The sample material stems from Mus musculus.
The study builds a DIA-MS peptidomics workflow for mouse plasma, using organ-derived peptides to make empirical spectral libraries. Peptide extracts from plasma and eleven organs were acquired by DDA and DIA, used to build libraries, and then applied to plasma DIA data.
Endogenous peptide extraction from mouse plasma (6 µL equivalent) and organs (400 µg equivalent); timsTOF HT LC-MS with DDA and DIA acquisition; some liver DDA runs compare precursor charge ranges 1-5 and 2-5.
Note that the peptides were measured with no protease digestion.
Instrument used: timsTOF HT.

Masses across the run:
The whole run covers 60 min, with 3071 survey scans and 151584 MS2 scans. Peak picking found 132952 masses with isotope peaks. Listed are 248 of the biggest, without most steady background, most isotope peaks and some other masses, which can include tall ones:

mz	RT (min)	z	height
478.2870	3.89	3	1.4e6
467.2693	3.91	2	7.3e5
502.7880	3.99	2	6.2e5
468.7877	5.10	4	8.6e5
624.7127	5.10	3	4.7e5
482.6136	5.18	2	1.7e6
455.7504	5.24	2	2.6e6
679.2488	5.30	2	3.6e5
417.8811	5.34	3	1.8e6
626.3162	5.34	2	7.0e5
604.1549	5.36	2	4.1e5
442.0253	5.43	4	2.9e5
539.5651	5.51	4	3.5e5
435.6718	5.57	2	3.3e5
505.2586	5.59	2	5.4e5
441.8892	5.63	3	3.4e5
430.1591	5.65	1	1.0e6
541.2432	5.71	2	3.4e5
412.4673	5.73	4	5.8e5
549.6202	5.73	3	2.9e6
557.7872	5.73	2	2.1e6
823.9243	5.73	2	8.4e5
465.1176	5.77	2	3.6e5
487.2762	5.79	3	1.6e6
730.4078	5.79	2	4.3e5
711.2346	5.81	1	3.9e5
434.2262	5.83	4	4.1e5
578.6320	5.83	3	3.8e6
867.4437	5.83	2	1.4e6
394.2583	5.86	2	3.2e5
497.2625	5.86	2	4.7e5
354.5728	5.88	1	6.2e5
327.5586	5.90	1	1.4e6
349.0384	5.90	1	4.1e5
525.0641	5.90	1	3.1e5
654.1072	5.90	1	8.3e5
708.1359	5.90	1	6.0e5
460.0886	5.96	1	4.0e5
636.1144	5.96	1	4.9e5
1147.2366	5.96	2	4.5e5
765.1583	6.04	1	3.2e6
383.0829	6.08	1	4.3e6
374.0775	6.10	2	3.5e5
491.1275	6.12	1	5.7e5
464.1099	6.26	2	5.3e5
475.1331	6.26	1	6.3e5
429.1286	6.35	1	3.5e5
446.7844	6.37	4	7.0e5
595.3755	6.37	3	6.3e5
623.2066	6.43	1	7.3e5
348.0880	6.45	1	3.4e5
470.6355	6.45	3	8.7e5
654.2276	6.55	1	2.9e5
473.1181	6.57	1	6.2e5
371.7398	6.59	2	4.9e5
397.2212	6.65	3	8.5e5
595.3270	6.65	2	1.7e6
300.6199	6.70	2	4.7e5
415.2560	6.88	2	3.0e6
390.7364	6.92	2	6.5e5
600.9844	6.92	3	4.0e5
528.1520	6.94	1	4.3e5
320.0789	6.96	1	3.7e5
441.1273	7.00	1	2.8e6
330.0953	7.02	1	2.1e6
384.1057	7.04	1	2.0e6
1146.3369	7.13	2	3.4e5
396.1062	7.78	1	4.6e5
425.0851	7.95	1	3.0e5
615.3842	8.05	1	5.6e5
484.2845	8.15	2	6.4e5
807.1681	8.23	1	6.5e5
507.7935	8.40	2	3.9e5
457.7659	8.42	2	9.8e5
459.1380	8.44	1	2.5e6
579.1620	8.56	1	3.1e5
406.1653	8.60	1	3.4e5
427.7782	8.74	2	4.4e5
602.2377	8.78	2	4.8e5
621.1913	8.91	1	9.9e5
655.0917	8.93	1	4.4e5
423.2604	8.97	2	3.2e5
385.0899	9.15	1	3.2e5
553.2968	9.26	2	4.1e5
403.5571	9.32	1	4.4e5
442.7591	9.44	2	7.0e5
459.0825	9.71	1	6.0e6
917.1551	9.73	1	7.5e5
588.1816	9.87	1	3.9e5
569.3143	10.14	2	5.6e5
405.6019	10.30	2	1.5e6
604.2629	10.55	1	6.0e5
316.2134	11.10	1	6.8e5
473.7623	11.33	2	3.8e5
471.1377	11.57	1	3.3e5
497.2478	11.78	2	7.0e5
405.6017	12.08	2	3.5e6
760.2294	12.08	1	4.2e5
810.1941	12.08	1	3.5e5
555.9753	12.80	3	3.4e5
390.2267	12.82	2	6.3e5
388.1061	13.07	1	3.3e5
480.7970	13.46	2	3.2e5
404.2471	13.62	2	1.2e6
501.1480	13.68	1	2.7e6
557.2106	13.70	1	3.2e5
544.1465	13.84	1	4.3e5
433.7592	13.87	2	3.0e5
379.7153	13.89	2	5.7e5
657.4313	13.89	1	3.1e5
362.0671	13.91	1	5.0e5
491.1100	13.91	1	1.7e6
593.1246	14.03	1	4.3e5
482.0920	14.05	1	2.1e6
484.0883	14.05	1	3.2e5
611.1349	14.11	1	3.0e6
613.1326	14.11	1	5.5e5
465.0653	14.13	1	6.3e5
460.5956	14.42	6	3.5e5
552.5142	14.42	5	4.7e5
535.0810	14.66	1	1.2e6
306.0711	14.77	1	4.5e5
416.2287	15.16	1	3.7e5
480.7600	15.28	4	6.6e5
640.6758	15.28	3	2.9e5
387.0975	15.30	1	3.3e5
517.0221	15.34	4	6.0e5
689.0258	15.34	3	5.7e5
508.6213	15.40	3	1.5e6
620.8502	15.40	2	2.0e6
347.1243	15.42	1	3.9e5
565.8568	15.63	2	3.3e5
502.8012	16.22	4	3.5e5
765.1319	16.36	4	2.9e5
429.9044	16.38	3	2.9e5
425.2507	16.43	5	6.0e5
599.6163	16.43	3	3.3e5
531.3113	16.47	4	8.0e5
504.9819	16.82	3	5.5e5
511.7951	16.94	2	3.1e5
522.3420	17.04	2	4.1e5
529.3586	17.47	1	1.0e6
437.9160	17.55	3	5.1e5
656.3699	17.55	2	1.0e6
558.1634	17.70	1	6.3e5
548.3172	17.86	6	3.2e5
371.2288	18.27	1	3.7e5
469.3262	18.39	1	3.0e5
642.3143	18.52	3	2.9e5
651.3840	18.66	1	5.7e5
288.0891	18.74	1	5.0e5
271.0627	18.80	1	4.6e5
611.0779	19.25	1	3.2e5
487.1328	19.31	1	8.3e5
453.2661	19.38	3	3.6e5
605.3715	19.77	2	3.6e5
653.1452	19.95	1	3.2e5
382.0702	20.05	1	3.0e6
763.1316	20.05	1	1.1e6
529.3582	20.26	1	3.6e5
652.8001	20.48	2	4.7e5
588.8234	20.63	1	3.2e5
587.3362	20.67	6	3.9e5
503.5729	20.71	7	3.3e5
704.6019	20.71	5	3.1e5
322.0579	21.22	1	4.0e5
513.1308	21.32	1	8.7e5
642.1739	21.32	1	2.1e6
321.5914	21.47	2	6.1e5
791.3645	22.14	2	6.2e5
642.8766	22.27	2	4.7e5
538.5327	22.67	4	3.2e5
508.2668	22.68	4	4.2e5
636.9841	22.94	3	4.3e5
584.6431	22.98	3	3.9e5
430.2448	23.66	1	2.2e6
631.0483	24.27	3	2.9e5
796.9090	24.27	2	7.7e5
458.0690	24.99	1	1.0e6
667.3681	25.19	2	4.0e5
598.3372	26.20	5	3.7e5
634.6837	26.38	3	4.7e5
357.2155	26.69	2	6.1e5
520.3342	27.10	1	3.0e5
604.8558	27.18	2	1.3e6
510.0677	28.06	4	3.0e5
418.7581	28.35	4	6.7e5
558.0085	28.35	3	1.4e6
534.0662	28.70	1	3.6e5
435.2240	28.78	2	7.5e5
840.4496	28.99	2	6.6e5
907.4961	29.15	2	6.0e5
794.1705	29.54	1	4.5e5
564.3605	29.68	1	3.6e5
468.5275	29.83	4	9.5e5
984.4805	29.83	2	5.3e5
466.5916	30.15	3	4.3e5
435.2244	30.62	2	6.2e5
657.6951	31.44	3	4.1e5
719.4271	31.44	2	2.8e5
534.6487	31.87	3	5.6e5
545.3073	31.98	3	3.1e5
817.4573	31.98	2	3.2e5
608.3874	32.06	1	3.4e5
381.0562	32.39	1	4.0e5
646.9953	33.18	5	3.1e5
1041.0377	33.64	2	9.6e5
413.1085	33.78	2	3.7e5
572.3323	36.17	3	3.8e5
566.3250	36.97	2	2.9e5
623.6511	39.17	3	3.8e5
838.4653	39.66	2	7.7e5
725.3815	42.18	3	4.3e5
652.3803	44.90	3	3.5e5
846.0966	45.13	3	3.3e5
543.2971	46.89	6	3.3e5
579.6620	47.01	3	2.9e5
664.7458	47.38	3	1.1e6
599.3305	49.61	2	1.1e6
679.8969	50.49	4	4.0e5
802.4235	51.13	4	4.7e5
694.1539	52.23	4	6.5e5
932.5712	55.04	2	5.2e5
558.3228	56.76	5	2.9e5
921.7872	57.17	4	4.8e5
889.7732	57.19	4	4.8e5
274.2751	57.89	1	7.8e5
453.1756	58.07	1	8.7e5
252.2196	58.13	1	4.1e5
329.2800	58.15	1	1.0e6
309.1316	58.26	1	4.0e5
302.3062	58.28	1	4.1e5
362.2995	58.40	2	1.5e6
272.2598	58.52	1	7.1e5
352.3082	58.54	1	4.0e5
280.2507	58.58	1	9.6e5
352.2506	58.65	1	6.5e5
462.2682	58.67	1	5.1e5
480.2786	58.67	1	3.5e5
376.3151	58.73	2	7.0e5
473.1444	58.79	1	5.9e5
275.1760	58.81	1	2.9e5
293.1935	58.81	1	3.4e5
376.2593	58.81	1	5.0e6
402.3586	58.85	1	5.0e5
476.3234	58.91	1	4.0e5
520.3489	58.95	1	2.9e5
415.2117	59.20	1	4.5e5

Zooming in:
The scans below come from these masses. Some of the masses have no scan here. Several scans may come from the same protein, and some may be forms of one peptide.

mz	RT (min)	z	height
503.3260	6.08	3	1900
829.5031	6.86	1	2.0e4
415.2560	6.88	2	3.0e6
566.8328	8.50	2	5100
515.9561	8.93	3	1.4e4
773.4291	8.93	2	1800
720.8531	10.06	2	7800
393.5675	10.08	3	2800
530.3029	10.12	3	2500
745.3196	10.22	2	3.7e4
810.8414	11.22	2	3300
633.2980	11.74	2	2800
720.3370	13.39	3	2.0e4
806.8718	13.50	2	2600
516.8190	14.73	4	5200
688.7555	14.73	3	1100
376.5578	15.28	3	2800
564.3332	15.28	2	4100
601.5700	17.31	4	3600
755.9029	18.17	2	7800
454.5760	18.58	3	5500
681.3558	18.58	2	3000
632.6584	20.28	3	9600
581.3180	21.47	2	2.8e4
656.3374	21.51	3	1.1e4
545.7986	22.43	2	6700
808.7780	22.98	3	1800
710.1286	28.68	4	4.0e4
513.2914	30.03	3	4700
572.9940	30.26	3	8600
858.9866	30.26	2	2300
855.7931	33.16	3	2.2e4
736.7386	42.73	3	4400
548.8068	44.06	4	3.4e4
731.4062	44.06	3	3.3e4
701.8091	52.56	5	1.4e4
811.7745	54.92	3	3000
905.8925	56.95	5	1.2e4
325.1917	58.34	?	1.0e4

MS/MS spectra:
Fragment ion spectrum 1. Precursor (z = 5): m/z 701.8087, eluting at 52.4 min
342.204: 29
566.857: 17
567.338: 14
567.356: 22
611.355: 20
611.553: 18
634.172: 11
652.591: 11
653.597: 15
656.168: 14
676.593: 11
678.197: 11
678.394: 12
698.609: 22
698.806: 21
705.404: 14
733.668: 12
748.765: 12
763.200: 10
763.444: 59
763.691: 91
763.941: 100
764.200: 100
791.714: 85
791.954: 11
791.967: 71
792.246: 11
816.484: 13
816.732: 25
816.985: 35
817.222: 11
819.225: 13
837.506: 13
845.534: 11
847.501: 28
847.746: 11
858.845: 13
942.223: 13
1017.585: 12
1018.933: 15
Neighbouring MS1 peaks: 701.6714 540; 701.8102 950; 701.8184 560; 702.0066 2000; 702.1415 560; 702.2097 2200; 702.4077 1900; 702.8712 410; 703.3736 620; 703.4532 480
Proposed sequence: no peptide assigned

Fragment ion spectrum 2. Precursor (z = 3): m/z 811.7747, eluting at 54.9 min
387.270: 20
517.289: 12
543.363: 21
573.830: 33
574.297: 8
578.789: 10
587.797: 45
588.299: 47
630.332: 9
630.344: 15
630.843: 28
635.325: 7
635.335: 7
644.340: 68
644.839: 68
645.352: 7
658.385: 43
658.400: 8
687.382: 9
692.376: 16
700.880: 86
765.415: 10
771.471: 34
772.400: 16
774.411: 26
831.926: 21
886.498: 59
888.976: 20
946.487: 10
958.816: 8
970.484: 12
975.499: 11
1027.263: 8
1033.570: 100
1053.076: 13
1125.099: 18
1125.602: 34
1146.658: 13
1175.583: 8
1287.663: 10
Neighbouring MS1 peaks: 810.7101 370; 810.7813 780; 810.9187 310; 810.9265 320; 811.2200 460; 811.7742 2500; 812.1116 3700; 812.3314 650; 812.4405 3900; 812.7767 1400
Proposed sequence: IAGSAERSPTFGLLFDIDGVLVR
Estimated probability: 99%
Runners-up: n/a
Labelled peaks:
mz,ion
1033.570,y9
700.880,b14^2
644.839,b13^2 isotope
644.340,b13^2
886.498,y8
588.299,b12^2 isotope
587.797,b12^2
658.385,y6
771.471,y7
1125.602,y21^2 isotope
573.830,y10^2
774.411,b15^2
831.926,b16^2
543.363,y5
387.270,y3
1125.099,y21^2
772.400,b8
692.376,b14-17^2
1053.076,y19^2
1146.658,y10
970.484,b10
517.289,y9^2
578.789,b12-18^2
1287.663,b13
765.415,b15-18^2
635.335,b13-18^2

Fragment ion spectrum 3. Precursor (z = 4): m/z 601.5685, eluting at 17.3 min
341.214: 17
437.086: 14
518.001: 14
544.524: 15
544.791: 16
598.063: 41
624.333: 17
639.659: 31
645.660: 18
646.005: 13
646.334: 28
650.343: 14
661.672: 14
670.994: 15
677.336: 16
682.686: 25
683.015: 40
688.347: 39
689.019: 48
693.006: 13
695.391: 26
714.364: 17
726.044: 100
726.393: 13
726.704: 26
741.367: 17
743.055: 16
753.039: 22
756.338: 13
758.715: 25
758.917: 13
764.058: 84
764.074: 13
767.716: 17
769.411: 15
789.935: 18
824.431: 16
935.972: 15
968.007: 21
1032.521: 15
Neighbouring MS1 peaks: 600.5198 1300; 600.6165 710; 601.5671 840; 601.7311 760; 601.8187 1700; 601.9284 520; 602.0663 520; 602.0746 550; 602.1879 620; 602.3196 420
Proposed sequence: LNLQEYQSKKLM(+15.99)SEHGVRVQ
Estimated probability: 90%
Runners-up: n/a
Labelled peaks:
mz,ion
726.044,y18^3
764.058,y19^3
688.347,y17^3
695.391,y6
968.007,y16^2
645.660,y16^3
341.214,b3
824.431,y7
650.343,y11^2

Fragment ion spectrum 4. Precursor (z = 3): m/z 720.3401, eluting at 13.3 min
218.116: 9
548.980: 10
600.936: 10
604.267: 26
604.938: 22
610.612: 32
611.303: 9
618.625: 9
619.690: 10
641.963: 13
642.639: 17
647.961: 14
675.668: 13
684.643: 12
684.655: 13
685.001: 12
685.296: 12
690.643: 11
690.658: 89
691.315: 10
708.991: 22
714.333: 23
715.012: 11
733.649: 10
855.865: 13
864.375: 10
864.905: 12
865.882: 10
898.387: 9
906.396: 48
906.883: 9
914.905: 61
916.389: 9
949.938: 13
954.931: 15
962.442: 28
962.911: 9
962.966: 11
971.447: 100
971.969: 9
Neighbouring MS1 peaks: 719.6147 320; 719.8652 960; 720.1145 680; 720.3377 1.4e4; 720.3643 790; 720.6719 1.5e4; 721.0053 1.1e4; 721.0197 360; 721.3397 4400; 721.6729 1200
Proposed sequence: QSPPHSPPKGPEEDDETIQA
Estimated probability: 60%
Runners-up: n/a
Labelled peaks:
mz,ion
971.447,b18^2
914.905,b17^2
906.396,b17-17^2
962.442,b18-18^2
714.333,p-18^3
855.865,b16-17^2
864.375,b16^2
218.116,y2
611.303,b12-18^2

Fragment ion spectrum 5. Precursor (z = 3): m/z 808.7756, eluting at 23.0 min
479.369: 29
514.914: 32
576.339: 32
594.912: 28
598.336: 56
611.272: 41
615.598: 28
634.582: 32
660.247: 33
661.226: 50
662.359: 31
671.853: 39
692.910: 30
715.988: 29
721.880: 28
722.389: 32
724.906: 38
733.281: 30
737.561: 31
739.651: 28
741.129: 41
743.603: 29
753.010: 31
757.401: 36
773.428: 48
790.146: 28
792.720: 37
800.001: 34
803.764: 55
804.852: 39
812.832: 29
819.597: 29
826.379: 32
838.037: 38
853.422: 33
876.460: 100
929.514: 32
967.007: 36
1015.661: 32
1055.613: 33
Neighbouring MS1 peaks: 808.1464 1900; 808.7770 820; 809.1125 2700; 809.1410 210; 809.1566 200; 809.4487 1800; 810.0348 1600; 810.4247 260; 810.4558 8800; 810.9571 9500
Proposed sequence: unidentified

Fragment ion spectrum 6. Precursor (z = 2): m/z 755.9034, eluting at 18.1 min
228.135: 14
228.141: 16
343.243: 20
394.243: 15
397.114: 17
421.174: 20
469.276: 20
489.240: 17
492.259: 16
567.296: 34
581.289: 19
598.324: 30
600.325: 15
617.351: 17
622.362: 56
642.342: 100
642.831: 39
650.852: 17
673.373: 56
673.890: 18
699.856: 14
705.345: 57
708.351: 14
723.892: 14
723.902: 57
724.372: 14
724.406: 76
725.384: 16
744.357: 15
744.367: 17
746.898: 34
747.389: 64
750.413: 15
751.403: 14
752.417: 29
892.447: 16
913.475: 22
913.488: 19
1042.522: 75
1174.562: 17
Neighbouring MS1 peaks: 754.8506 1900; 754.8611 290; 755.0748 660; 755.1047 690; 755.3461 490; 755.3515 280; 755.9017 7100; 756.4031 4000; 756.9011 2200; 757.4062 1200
Proposed sequence: LNLQEYQSKKLM(+15.99)
Estimated probability: 99%
Runners-up: n/a
Labelled peaks:
mz,ion
642.342,y10^2
724.406,p-64^2 isotope
1042.522,y8
747.389,p-17^2
723.902,p-64^2
673.373,b11^2
622.362,y5
746.898,p-18^2
598.324,b5
913.475,y7
469.276,b4
421.174,int QEY
581.289,b5-17
744.357,b6-17
750.413,y6
228.135,b2

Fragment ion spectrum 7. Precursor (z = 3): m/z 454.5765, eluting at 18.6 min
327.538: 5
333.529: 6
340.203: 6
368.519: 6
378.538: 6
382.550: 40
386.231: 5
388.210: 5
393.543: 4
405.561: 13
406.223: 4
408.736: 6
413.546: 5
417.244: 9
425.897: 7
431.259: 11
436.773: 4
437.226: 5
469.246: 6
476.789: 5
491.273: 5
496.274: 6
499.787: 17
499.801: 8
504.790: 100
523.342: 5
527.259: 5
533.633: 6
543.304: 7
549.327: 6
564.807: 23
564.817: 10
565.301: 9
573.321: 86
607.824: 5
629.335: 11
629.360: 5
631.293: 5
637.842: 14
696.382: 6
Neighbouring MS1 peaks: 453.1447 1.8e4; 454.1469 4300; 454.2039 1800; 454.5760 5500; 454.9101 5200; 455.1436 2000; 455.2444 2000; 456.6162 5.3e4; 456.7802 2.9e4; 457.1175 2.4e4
Proposed sequence: SEHGVRVQRFF
Estimated probability: 90%
Runners-up: n/a
Labelled peaks:
mz,ion
504.790,y8^2
573.321,y9^2
382.550,y9^3
564.807,y9-17^2
637.842,y10^2
629.335,y10-17^2
696.382,y5
496.274,y8-17^2

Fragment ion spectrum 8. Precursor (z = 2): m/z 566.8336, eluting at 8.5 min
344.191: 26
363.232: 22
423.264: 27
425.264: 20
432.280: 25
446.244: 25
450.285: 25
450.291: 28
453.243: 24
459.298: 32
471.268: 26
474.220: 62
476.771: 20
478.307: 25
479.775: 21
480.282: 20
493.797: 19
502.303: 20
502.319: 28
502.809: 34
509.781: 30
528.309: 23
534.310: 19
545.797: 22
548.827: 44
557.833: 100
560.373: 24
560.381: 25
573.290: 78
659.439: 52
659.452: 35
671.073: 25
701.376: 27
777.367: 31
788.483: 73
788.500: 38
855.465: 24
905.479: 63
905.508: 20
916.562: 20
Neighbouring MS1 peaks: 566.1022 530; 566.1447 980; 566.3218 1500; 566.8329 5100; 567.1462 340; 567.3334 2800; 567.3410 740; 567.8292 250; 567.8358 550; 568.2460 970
Proposed sequence: (+42.01)-SSKEVKTALK
Estimated probability: 99%
Runners-up: n/a
Labelled peaks:
mz,ion
557.833,p-18^2
573.290,b5
788.483,y7
474.220,b4
659.439,y6
701.376,b6
432.280,y4
450.285,y8-17^2
560.373,y5
855.465,b8-18
916.562,y8
502.303,y9^2
493.797,y9-17^2

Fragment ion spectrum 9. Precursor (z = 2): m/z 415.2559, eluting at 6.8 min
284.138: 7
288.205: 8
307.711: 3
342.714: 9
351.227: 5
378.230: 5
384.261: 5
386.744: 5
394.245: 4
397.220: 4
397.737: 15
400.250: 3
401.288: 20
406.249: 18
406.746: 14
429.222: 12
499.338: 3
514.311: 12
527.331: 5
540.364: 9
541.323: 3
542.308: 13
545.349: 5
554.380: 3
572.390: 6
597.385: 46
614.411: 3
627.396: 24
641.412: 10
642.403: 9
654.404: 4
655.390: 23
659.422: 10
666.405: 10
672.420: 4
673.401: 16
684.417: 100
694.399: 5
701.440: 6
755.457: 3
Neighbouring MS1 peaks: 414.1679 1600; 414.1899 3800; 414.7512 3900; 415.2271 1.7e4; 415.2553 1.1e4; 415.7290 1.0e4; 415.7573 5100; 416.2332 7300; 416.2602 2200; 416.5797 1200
Proposed sequence: GASGRLLR
Estimated probability: 90%
Runners-up: n/a
Labelled peaks:
mz,ion
684.417,y6-17
597.385,y5-17
627.396,a7
655.390,b7
401.288,y3
406.249,p-18^2
406.746,p-17^2
542.308,b6
514.311,a6
429.222,b5
342.714,y6-17^2
540.364,y4-17
288.205,y2
701.440,y6
351.227,y6^2
378.230,y7-17^2
386.744,y7^2
384.261,y3-17
755.457,y7-17
307.711,y5^2
614.411,y5

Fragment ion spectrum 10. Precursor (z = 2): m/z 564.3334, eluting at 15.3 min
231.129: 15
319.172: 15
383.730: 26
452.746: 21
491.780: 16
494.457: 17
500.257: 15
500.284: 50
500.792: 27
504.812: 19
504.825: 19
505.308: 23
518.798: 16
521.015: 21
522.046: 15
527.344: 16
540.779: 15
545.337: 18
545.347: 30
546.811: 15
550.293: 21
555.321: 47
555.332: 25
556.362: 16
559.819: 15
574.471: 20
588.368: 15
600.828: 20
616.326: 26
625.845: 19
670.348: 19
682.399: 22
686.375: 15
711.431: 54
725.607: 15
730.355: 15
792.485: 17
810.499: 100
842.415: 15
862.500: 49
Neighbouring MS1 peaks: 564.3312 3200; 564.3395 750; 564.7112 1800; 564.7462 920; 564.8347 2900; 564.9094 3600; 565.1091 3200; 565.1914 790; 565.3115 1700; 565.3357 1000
Proposed sequence: KHFGIKVPTT
Estimated probability: 99%
Runners-up: n/a
Labelled peaks:
mz,ion
810.499,b7
711.431,b6
500.284,y9^2
862.500,y8
555.332,p-18^2
504.812,b9^2
545.337,y5
792.485,b7-18
491.780,y9-17^2

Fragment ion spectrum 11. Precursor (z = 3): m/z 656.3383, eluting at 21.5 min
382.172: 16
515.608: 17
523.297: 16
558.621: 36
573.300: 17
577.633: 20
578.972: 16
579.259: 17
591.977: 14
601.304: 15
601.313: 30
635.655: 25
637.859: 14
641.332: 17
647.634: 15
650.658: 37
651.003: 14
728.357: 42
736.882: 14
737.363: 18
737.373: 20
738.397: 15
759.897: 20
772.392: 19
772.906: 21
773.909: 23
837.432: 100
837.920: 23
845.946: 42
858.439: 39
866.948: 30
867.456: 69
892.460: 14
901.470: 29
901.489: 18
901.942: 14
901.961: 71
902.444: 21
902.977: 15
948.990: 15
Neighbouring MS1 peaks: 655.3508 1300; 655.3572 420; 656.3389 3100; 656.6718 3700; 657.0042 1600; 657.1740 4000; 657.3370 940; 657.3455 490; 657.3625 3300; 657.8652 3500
Proposed sequence: AYFIGLKRHHTGYEQF
Estimated probability: 90%
Runners-up: n/a
Labelled peaks:
mz,ion
837.432,b14^2
728.357,y12-17^2
858.439,y14-17^2
650.658,p-17^3
866.948,y14^2
901.470,b15^2
772.906,b13^2
579.259,y9-17^2
382.172,b3
736.882,y12^2
892.460,b15-18^2

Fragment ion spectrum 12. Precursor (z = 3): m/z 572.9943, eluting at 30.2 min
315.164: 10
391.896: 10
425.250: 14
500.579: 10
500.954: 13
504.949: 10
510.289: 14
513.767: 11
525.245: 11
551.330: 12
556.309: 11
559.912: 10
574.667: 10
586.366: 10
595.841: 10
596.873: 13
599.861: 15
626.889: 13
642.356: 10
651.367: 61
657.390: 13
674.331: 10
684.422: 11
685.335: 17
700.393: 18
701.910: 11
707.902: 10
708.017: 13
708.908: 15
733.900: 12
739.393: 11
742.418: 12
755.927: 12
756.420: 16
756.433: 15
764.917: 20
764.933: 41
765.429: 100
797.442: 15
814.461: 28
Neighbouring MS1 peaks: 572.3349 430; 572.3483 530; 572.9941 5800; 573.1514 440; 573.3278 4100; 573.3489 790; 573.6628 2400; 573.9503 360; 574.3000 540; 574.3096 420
Proposed sequence: SQVIKDKLFNQINVA
Estimated probability: 90%
Runners-up: n/a
Labelled peaks:
mz,ion
651.367,b11^2
764.933,b13^2
814.461,b14^2
756.420,b13-17^2
756.433,b13-18^2 isotope
755.927,b13-18^2
701.910,y12^2
642.356,b11-18^2
707.902,b12^2
315.164,b3

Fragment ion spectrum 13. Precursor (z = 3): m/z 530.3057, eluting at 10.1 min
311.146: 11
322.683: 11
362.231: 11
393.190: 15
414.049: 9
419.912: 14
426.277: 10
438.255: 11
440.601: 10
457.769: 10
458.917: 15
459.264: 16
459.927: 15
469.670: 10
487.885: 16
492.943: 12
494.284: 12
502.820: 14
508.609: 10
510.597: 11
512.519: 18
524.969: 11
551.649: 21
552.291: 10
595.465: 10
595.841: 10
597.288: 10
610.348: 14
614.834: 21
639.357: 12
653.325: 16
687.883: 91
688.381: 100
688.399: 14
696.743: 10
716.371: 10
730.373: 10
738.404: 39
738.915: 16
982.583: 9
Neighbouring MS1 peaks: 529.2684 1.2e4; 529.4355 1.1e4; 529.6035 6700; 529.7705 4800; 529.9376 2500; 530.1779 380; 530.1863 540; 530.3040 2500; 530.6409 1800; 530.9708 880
Proposed sequence: ITPSHAMKITYAKK
Estimated probability: 99%
Runners-up: n/a
Labelled peaks:
mz,ion
688.381,y12^2 isotope
687.883,y12^2
738.404,y13^2
393.190,int PSHA
610.348,y5
639.357,y11^2
595.841,y10^2
426.277,y7^2
982.583,y8

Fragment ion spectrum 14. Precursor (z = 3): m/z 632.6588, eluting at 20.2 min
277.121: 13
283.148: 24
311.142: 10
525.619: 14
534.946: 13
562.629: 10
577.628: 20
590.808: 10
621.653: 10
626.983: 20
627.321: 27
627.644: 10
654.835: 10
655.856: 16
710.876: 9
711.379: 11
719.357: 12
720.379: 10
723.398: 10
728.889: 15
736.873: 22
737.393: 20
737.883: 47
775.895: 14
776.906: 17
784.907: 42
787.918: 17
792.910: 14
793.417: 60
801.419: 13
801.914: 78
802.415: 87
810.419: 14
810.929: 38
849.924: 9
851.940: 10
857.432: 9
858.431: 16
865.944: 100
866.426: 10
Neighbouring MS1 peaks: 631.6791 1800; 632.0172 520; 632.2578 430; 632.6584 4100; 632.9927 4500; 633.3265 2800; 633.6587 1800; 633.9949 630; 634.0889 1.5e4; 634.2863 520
Relative to scan 11, the neutral mass is about 71.04 Da lighter. The peaks in common include that scan's y12^2. Moved by the same mass, divided by the ion's charge: scan 11's b3 to 311.142 (b2 here), b13^2 to 737.393 (b12^2 here), b14^2 to 801.914 (b13^2 here), b15^2 to 865.944 (b14^2 here).
Proposed sequence: YFIGLKRHHTGYEQF
Estimated probability: 90%
Runners-up: n/a
Labelled peaks:
mz,ion
865.944,b14^2
802.415,b13^2 isotope
801.914,b13^2
793.417,y13^2
784.907,y13-17^2
627.321,p-17^3 isotope
283.148,a2
736.873,y12^2
737.393,b12^2
626.983,p-17^3
655.856,b11^2
858.431,y14-17^2
792.910,b13-18^2
277.121,y2-17
311.142,b2
857.432,b14-17^2

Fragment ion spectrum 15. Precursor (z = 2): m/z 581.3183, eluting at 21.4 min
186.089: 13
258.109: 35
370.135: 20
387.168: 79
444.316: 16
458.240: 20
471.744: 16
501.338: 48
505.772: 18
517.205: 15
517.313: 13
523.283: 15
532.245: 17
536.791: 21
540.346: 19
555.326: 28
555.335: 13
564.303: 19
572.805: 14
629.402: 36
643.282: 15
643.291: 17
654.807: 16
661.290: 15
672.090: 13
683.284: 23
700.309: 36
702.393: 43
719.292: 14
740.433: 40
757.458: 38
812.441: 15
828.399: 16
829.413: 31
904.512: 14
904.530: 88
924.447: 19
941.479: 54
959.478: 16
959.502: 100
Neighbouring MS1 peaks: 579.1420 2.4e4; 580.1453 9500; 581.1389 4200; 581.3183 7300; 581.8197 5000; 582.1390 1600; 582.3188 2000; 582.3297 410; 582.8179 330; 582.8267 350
Proposed sequence: EQFQQGKLLA
Estimated probability: 99%
Runners-up: n/a
Labelled peaks:
mz,ion
959.502,b8
904.530,y8
387.168,b3-18
941.479,b8-18
501.338,y5
740.433,y7-17
757.458,y7
629.402,y6
700.309,b6-18
258.109,b2
536.791,b9^2
828.399,b7-18
444.316,y4
471.744,b8-17^2
643.282,b5-18
661.290,b5
572.805,p-17^2
186.089,int QG

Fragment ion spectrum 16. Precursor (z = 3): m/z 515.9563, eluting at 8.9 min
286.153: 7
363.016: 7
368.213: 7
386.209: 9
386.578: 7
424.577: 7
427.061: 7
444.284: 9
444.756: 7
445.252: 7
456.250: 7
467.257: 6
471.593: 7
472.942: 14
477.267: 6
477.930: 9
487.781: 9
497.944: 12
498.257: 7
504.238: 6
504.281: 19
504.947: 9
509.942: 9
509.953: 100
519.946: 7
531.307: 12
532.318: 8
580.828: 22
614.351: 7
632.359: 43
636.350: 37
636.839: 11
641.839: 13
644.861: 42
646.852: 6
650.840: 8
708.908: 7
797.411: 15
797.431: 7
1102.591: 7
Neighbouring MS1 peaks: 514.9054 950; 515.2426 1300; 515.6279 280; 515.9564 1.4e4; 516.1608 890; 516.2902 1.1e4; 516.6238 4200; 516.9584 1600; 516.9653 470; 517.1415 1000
Proposed sequence: EKQSVDKVTSPTKV
Estimated probability: 99%
Runners-up: n/a
Labelled peaks:
mz,ion
509.953,p-18^3
632.359,y6
644.861,y12^2
636.350,y12-17^2
580.828,y11^2
797.411,b7-18
472.942,y13^3
641.839,b12-18^2
531.307,y5
444.284,y4
487.781,y9^2
386.209,b3
650.840,b12^2
614.351,y6-18
708.908,y13^2
1102.591,b10

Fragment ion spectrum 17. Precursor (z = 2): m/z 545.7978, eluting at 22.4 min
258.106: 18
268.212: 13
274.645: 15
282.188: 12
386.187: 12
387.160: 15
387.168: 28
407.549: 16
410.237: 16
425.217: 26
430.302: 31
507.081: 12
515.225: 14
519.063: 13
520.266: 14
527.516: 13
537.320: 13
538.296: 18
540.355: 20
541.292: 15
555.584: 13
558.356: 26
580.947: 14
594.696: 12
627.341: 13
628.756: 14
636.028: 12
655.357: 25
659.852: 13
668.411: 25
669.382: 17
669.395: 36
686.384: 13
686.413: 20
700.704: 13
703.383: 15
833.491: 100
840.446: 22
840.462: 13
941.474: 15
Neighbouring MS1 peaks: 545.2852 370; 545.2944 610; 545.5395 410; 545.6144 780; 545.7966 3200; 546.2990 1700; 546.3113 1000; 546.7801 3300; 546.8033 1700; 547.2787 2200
Compared with scan 15, this peptide measures about 71.04 Da lighter. The peaks in common include that scan's b2. Moved by the same mass: scan 15's y5 to 430.302 (y4 here), y6 to 558.356 (y5 here), y7 to 686.413 (y6 here).
Proposed sequence: EQFQQGKLL
Estimated probability: 99%
Runners-up: n/a
Labelled peaks:
mz,ion
430.302,y4
558.356,y5
686.413,y6
258.106,b2
669.382,y6-17
941.474,b8-18
387.160,b3-18
515.225,b4-18

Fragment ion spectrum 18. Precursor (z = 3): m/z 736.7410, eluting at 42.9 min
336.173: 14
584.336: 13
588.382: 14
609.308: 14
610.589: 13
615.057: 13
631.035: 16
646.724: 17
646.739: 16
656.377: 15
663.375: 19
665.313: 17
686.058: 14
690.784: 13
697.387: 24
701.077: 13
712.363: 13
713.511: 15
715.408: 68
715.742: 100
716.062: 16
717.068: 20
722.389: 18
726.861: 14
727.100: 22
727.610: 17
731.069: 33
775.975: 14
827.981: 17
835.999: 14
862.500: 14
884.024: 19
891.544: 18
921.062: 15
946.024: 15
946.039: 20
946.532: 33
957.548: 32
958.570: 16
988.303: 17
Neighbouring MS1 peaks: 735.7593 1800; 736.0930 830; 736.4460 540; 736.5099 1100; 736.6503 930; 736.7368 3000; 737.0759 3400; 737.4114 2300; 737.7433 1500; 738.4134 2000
Proposed sequence: FM(+15.99)FLEQLRKHFGIKVPTT
Estimated probability: 60%
Runners-up: n/a
Labelled peaks:
mz,ion
715.742,p-64^3 isotope
715.408,p-64^3
731.069,p-17^3
946.532,b15^2 isotope
957.548,y16^2
884.024,y15^2
946.024,b15^2
862.500,y8

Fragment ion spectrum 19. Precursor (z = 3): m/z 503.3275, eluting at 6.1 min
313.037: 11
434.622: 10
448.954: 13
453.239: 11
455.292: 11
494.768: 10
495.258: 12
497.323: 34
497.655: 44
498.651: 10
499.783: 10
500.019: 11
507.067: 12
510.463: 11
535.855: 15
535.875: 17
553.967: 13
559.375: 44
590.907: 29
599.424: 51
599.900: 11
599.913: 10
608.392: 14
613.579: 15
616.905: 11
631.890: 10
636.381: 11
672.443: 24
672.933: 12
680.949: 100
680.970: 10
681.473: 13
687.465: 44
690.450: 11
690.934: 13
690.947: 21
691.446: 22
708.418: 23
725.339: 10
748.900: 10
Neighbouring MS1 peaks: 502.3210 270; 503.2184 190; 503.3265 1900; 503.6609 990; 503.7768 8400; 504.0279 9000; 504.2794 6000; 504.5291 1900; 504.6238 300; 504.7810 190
Proposed sequence: FYLRKIKARKGK
Estimated probability: 90%
Runners-up: n/a
Labelled peaks:
mz,ion
680.949,y11^2
599.424,y10^2
559.375,y5
497.655,p-17^3
687.465,y6
497.323,p-18^3
590.907,y10-17^2
672.443,y11-17^2
708.418,b5

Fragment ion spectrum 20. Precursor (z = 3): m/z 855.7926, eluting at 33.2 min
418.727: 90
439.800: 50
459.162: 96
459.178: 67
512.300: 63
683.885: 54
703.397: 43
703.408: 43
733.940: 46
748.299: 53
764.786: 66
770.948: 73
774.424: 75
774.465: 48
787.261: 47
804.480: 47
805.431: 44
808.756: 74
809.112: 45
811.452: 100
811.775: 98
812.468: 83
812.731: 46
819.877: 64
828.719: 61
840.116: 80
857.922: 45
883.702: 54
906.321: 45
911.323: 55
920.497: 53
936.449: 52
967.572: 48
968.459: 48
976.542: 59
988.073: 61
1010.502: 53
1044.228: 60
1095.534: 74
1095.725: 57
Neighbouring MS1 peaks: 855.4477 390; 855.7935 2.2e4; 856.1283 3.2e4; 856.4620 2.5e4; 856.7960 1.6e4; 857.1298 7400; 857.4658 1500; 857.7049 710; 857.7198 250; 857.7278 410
Proposed sequence: (+42.01)-TEADVNPKAYPLADAHLTKKLLD
Estimated probability: 50%
Runners-up: n/a
Labelled peaks:
mz,ion
459.178,b4
968.459,b9

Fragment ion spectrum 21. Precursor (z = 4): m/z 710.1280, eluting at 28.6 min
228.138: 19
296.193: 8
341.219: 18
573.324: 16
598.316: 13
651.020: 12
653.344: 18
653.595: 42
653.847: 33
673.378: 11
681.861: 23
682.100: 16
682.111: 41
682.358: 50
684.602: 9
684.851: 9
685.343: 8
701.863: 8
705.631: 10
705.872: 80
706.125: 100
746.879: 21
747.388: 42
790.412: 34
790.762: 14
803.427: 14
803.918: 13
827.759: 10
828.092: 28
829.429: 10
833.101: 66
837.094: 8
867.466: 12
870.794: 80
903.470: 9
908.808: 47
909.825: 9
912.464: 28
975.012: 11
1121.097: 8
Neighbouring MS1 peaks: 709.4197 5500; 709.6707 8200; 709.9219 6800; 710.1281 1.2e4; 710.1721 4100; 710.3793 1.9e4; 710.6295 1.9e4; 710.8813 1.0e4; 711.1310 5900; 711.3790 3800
Against scan 3, the neutral mass is about 434.24 Da heavier. The peaks in common include scan 3's b3. Shifted by that mass, divided by the ion's charge: that scan's y11^2 to 867.466 (y14^2 here), y17^3 to 833.101 (y20^3 here), y18^3 to 870.794 (y21^3 here), y19^3 to 908.808 (y22^3 here).
Proposed sequence: LNLQEYQSKKLMSEHGVRVQRFF
Estimated probability: 99%
Runners-up: n/a
Labelled peaks:
mz,ion
706.125,p-17^4 isotope
705.872,p-17^4
870.794,y21^3
833.101,y20^3
682.358,y22^4 2nd isotope
908.808,y22^3
747.388,y18^3
653.595,y21^4 isotope
682.111,y22^4 isotope
790.412,b20^3
653.847,y21^4 2nd isotope
681.861,y22^4
746.879,y12^2
228.138,b2
653.344,y21^4
341.219,b3
573.324,y9^2
803.427,y13^2
598.316,b5
867.466,y14^2
673.378,b11^2
705.631,p-18^4
1121.097,b19^2

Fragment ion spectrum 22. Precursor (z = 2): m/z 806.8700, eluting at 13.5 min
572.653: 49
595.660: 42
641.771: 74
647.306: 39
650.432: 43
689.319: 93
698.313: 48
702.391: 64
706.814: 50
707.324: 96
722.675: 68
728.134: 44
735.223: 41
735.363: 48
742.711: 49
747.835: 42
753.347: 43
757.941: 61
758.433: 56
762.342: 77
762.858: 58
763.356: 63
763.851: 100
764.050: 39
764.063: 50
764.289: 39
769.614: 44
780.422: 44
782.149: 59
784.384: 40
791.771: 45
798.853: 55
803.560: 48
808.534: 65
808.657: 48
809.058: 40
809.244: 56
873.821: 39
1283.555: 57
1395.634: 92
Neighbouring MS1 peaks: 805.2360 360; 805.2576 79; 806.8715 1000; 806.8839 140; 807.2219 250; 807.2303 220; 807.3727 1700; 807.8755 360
Proposed sequence: SPPKGPEEDDETIQA
Estimated probability: 90%
Runners-up: n/a
Labelled peaks:
mz,ion
763.851,y14^2 isotope
762.342,b14^2
641.771,b12^2
763.356,y14^2
698.313,b13^2

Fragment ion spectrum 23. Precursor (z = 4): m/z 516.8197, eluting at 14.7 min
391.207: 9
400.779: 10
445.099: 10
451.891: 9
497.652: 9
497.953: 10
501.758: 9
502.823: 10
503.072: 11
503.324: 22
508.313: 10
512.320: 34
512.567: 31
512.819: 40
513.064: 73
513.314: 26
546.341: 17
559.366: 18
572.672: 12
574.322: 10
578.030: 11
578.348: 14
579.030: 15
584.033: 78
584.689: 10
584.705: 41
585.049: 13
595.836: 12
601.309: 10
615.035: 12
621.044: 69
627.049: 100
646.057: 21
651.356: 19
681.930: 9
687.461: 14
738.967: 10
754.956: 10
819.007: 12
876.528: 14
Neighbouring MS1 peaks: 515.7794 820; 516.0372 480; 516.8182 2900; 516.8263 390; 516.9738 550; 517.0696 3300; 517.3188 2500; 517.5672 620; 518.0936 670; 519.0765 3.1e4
Proposed sequence: GKELEFYLRKIKARKGK
Estimated probability: 99%
Runners-up: n/a
Labelled peaks:
mz,ion
627.049,y15^3
584.033,y14^3
621.044,b15^3
512.819,p-17^4 isotope
512.320,p-18^4
512.567,p-17^4
503.324,y12^3
559.366,y5
546.341,y13^3
578.348,b14^3
687.461,y6
819.007,y13^2
400.779,y7^2

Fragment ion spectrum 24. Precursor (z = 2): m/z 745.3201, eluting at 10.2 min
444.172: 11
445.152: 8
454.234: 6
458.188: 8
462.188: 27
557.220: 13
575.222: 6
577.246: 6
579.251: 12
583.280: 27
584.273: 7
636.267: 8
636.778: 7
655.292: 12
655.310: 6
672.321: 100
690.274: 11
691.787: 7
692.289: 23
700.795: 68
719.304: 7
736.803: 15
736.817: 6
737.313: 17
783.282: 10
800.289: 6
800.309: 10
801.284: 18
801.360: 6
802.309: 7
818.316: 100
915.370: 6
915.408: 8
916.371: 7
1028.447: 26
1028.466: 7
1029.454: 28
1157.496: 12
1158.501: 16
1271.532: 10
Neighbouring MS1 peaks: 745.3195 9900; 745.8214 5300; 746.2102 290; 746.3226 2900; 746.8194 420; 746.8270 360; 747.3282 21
Proposed sequence: DDKSENEPIENEA
Estimated probability: 99%
Runners-up: n/a
Labelled peaks:
mz,ion
672.321,y6
818.316,b7
700.795,b12^2
1029.454,b9 isotope
462.188,y4
1028.447,b9
692.289,b12-17^2
801.284,b7-17
1158.501,b10 isotope
736.803,p-17^2
557.220,b5-18
655.292,y6-17
579.251,b10^2
1157.496,b10
444.172,y4-18
1271.532,b11
800.309,b7-18
915.408,y8
458.188,b8^2
636.267,b11^2
445.152,y4-17
691.787,b12-18^2
575.222,b5
801.360,y7
915.370,b8

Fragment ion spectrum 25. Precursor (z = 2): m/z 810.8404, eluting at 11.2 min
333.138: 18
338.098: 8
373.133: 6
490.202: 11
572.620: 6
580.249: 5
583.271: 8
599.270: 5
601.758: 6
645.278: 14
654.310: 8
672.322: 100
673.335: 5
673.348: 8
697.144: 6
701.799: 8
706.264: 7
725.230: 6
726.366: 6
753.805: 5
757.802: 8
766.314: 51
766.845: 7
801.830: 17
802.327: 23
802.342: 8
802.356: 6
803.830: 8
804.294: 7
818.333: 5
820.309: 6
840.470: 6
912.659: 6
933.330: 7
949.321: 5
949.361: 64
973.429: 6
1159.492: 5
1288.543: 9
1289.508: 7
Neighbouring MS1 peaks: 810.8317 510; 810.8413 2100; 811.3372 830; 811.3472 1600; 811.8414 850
Relative to scan 24, the neutral mass is about 131.04 Da heavier. Recurring here: that scan's y6. Moved by the same mass, divided by the ion's charge: scan 24's b5 to 706.264 (b6 here), b7 to 949.361 (b8 here), b9 to 1159.492 (b10 here), b10 to 1288.543 (b11 here), b11^2 to 701.799 (b12^2 here).
Proposed sequence: MDDKSENEPIENEA
Estimated probability: 99%
Runners-up: n/a
Labelled peaks:
mz,ion
672.322,y6
949.361,b8
766.314,b13^2
802.327,p-17^2
333.138,y3
801.830,p-18^2
490.202,b4
1288.543,b11
654.310,y6-18
757.802,b13-17^2
701.799,b12^2
583.271,int PIENE
706.264,b6
820.309,b7
373.133,int ENE
1159.492,b10
580.249,b10^2

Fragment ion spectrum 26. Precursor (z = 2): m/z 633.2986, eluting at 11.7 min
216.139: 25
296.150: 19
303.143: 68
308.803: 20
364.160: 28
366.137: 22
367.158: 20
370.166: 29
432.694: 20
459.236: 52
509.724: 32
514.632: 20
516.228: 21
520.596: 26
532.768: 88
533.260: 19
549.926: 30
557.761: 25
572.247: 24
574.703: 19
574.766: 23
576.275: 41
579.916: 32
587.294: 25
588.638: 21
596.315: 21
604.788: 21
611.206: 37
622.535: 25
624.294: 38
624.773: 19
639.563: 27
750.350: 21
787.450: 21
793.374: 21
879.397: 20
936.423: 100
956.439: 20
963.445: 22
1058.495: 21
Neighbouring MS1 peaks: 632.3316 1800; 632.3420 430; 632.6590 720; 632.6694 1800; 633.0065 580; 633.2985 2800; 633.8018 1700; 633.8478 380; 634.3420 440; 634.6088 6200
Proposed sequence: NSKGEYQGVFH
Estimated probability: 99%
Runners-up: n/a
Labelled peaks:
mz,ion
936.423,y8
532.768,y9^2
303.143,y2
459.236,y4
576.275,y10^2
624.294,p-18^2
370.166,b4-17
587.294,y5
963.445,b9
750.350,y6
432.694,b8^2
879.397,y7

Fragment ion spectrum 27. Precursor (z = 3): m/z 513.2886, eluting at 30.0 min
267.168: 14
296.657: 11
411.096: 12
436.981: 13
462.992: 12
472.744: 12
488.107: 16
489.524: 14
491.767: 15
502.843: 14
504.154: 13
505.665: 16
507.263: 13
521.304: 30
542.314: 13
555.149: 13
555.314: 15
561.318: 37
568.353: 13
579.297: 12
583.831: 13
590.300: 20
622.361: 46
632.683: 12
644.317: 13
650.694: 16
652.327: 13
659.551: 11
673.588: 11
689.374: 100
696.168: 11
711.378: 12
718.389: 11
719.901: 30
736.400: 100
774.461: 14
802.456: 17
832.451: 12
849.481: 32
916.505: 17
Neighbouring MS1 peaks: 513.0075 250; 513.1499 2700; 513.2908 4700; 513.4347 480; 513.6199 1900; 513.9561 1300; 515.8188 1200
Proposed sequence: VSRAFQINTFNLK
Estimated probability: 99%
Runners-up: n/a
Labelled peaks:
mz,ion
689.374,b6
736.400,y6
622.361,y5
561.318,b5
849.481,y7
719.901,y12^2
521.304,y4
916.505,b8
802.456,b7
774.461,a7
832.451,y7-17
711.378,y12-17^2
718.389,y6-18

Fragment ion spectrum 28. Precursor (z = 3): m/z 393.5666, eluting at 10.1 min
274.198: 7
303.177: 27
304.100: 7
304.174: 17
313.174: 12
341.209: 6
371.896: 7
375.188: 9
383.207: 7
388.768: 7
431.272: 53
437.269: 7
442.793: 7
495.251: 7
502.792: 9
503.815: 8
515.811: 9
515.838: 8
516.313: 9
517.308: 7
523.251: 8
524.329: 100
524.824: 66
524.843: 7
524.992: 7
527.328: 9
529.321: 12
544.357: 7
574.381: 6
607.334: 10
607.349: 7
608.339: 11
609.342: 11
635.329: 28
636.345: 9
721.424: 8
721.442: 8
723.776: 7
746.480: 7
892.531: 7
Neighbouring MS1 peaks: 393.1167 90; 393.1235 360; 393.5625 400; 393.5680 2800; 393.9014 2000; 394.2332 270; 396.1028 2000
Proposed sequence: MYRALLKQR
Estimated probability: 99%
Runners-up: n/a
Labelled peaks:
mz,ion
524.329,y8^2
431.272,y3
635.329,b5
303.177,y2
516.313,y8-17^2 isotope
502.792,b8^2
527.328,y4-17
515.811,y8-17^2
544.357,y4
442.793,y7^2

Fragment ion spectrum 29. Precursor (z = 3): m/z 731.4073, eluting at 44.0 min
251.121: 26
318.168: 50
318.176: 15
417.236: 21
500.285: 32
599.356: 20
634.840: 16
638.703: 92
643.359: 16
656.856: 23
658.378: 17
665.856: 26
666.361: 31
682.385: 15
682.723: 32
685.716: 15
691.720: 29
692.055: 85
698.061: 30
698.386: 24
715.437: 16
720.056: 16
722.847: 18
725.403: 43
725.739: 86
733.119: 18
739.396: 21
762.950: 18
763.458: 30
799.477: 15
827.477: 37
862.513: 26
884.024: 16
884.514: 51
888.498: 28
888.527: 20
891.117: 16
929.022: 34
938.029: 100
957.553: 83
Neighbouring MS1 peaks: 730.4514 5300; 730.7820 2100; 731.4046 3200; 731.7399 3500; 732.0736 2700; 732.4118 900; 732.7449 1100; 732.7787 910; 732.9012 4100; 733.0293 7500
Proposed sequence: FMFLEQLRKHFGIKVPTT
Estimated probability: 99%
Runners-up: n/a
Labelled peaks:
mz,ion
938.029,b15^2
638.703,y16^3
725.739,p-17^3
957.553,y16^2
318.168,y3
725.403,p-18^3
827.477,y14^2
929.022,b15-18^2
500.285,y9^2
682.723,y17^3 isotope
666.361,b10^2 isotope
763.458,y13^2 isotope
888.498,b14^2
251.121,a2
665.856,b10^2
862.513,y8
656.856,b10-18^2
417.236,y4
739.396,b11^2
762.950,y13^2
715.437,y7
884.024,y15^2
682.385,y17^3

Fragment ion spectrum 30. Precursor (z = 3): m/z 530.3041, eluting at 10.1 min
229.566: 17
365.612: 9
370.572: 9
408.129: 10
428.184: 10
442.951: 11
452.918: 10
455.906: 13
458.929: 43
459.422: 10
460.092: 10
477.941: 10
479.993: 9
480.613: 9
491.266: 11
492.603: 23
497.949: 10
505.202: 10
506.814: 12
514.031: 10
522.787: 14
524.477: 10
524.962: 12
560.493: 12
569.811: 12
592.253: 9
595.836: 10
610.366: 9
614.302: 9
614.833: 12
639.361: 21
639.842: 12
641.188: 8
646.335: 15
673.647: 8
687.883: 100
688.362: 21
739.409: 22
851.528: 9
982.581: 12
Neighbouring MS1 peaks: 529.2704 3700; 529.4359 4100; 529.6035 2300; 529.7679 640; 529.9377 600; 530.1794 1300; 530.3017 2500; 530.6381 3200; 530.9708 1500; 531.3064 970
The same precursor as scan 13 and at about the same time. Recurring here: scan 13's y8, y10^2, y11^2 and y12^2.
Proposed sequence: ITPSHAMKITYAKK
Estimated probability: 90%
Runners-up: n/a
Labelled peaks:
mz,ion
687.883,y12^2
639.361,y11^2
982.581,y8
595.836,y10^2
610.366,y5
851.528,y7

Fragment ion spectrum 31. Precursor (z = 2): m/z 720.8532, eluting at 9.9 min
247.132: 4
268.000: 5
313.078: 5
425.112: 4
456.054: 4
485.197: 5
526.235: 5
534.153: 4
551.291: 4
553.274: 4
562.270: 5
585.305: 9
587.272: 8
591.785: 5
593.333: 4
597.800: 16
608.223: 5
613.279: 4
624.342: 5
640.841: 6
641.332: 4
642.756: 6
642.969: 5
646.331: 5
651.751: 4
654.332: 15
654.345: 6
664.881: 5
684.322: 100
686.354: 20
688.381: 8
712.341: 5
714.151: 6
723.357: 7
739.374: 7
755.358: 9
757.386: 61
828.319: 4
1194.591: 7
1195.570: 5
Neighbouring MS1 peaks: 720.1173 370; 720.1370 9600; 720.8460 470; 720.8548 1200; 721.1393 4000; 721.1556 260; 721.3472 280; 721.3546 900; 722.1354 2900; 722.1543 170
Proposed sequence: ATKQQEAPPGGEID
Estimated probability: 90%
Runners-up: n/a
Labelled peaks:
mz,ion
684.322,y7
757.386,b7
686.354,b6
597.800,b12^2
654.332,b13^2
755.358,y8
587.272,y6
1194.591,b12
739.374,b7-18
712.341,p-17^2
247.132,y2
551.291,int PPGGEI

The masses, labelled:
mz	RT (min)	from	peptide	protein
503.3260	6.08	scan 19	FYLRKIKARKGK	Rps8
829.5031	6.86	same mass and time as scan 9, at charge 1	GASGRLLR	Ak3
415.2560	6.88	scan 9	GASGRLLR	Ak3
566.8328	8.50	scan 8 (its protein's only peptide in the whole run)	(+42.01)-SSKEVKTALK	Skic3 (rests on one peptide)
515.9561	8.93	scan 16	EKQSVDKVTSPTKV	Cald1
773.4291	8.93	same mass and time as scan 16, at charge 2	EKQSVDKVTSPTKV	Cald1
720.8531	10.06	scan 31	ATKQQEAPPGGEID	Pcyt2
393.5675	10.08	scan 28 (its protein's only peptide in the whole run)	MYRALLKQR	Rhot1 (rests on one peptide)
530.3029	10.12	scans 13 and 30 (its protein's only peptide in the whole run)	ITPSHAMKITYAKK	Snrpb2 (rests on one peptide)
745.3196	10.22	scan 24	DDKSENEPIENEA	Suclg2
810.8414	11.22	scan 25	MDDKSENEPIENEA	Suclg2
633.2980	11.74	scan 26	NSKGEYQGVFH	Slc25a10
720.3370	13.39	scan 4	QSPPHSPPKGPEEDDETIQA (uncertain)	Ecsit, if the peptide is right
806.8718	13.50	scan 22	SPPKGPEEDDETIQA	Ecsit
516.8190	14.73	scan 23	GKELEFYLRKIKARKGK	Rps8
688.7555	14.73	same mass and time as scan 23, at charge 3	GKELEFYLRKIKARKGK	Rps8
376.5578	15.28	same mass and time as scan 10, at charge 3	KHFGIKVPTT	Slc25a10
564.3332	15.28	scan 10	KHFGIKVPTT	Slc25a10
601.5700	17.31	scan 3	LNLQEYQSKKLM(+15.99)SEHGVRVQ	Suclg2
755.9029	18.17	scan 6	LNLQEYQSKKLM(+15.99)	Suclg2
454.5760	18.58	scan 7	SEHGVRVQRFF	Suclg2
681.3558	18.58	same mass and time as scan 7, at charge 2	SEHGVRVQRFF	Suclg2
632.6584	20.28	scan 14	YFIGLKRHHTGYEQF	Lamp2
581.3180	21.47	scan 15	EQFQQGKLLA	Rps8
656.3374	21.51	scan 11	AYFIGLKRHHTGYEQF	Lamp2
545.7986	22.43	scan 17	EQFQQGKLL	Rps8
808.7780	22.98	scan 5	not assigned	-
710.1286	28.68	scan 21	LNLQEYQSKKLMSEHGVRVQRFF	Suclg2
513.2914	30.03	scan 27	VSRAFQINTFNLK	Lamp2
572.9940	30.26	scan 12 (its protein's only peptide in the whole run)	SQVIKDKLFNQINVA	Cops5 (rests on one peptide)
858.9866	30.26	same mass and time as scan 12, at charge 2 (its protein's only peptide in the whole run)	SQVIKDKLFNQINVA	Cops5 (rests on one peptide)
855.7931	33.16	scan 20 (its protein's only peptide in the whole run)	(+42.01)-TEADVNPKAYPLADAHLTKKLLD (only a guess)	Snu13, if the peptide is right (rests on one peptide)
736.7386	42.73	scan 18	FM(+15.99)FLEQLRKHFGIKVPTT (uncertain)	Slc25a10, if the peptide is right
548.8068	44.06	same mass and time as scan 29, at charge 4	FMFLEQLRKHFGIKVPTT	Slc25a10
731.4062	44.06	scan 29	FMFLEQLRKHFGIKVPTT	Slc25a10
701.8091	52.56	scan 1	not assigned	-
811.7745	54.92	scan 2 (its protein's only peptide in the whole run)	IAGSAERSPTFGLLFDIDGVLVR	Hdhd5 (rests on one peptide)
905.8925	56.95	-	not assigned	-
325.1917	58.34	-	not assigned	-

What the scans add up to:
- Scans 3, 6, 7, 21, 24 and 25: 6 peptides of Succinate--CoA ligase [GDP-forming] subunit beta, mitochondrial (Suclg2, Q9Z2I8). These scans cover residues 39-61 and 277-290 of its 433 residues.
- Scans 10, 26 and 29: 3 peptides of Mitochondrial dicarboxylate carrier (Slc25a10, Q9QZD8). These scans cover residues 228-238 and 270-287 of its 287 residues. Scan 18 may belong here too.
- Scans 11, 14 and 27: 3 peptides of Lysosome-associated membrane glycoprotein 2 (Lamp2, P17047). These scans cover residues 344-356 and 400-415 of its 415 residues.
- Scans 15, 17, 19 and 23: 4 peptides of Small ribosomal subunit protein eS8 (Rps8, P62242). These scans cover residues 164-173 and 192-208 of its 208 residues.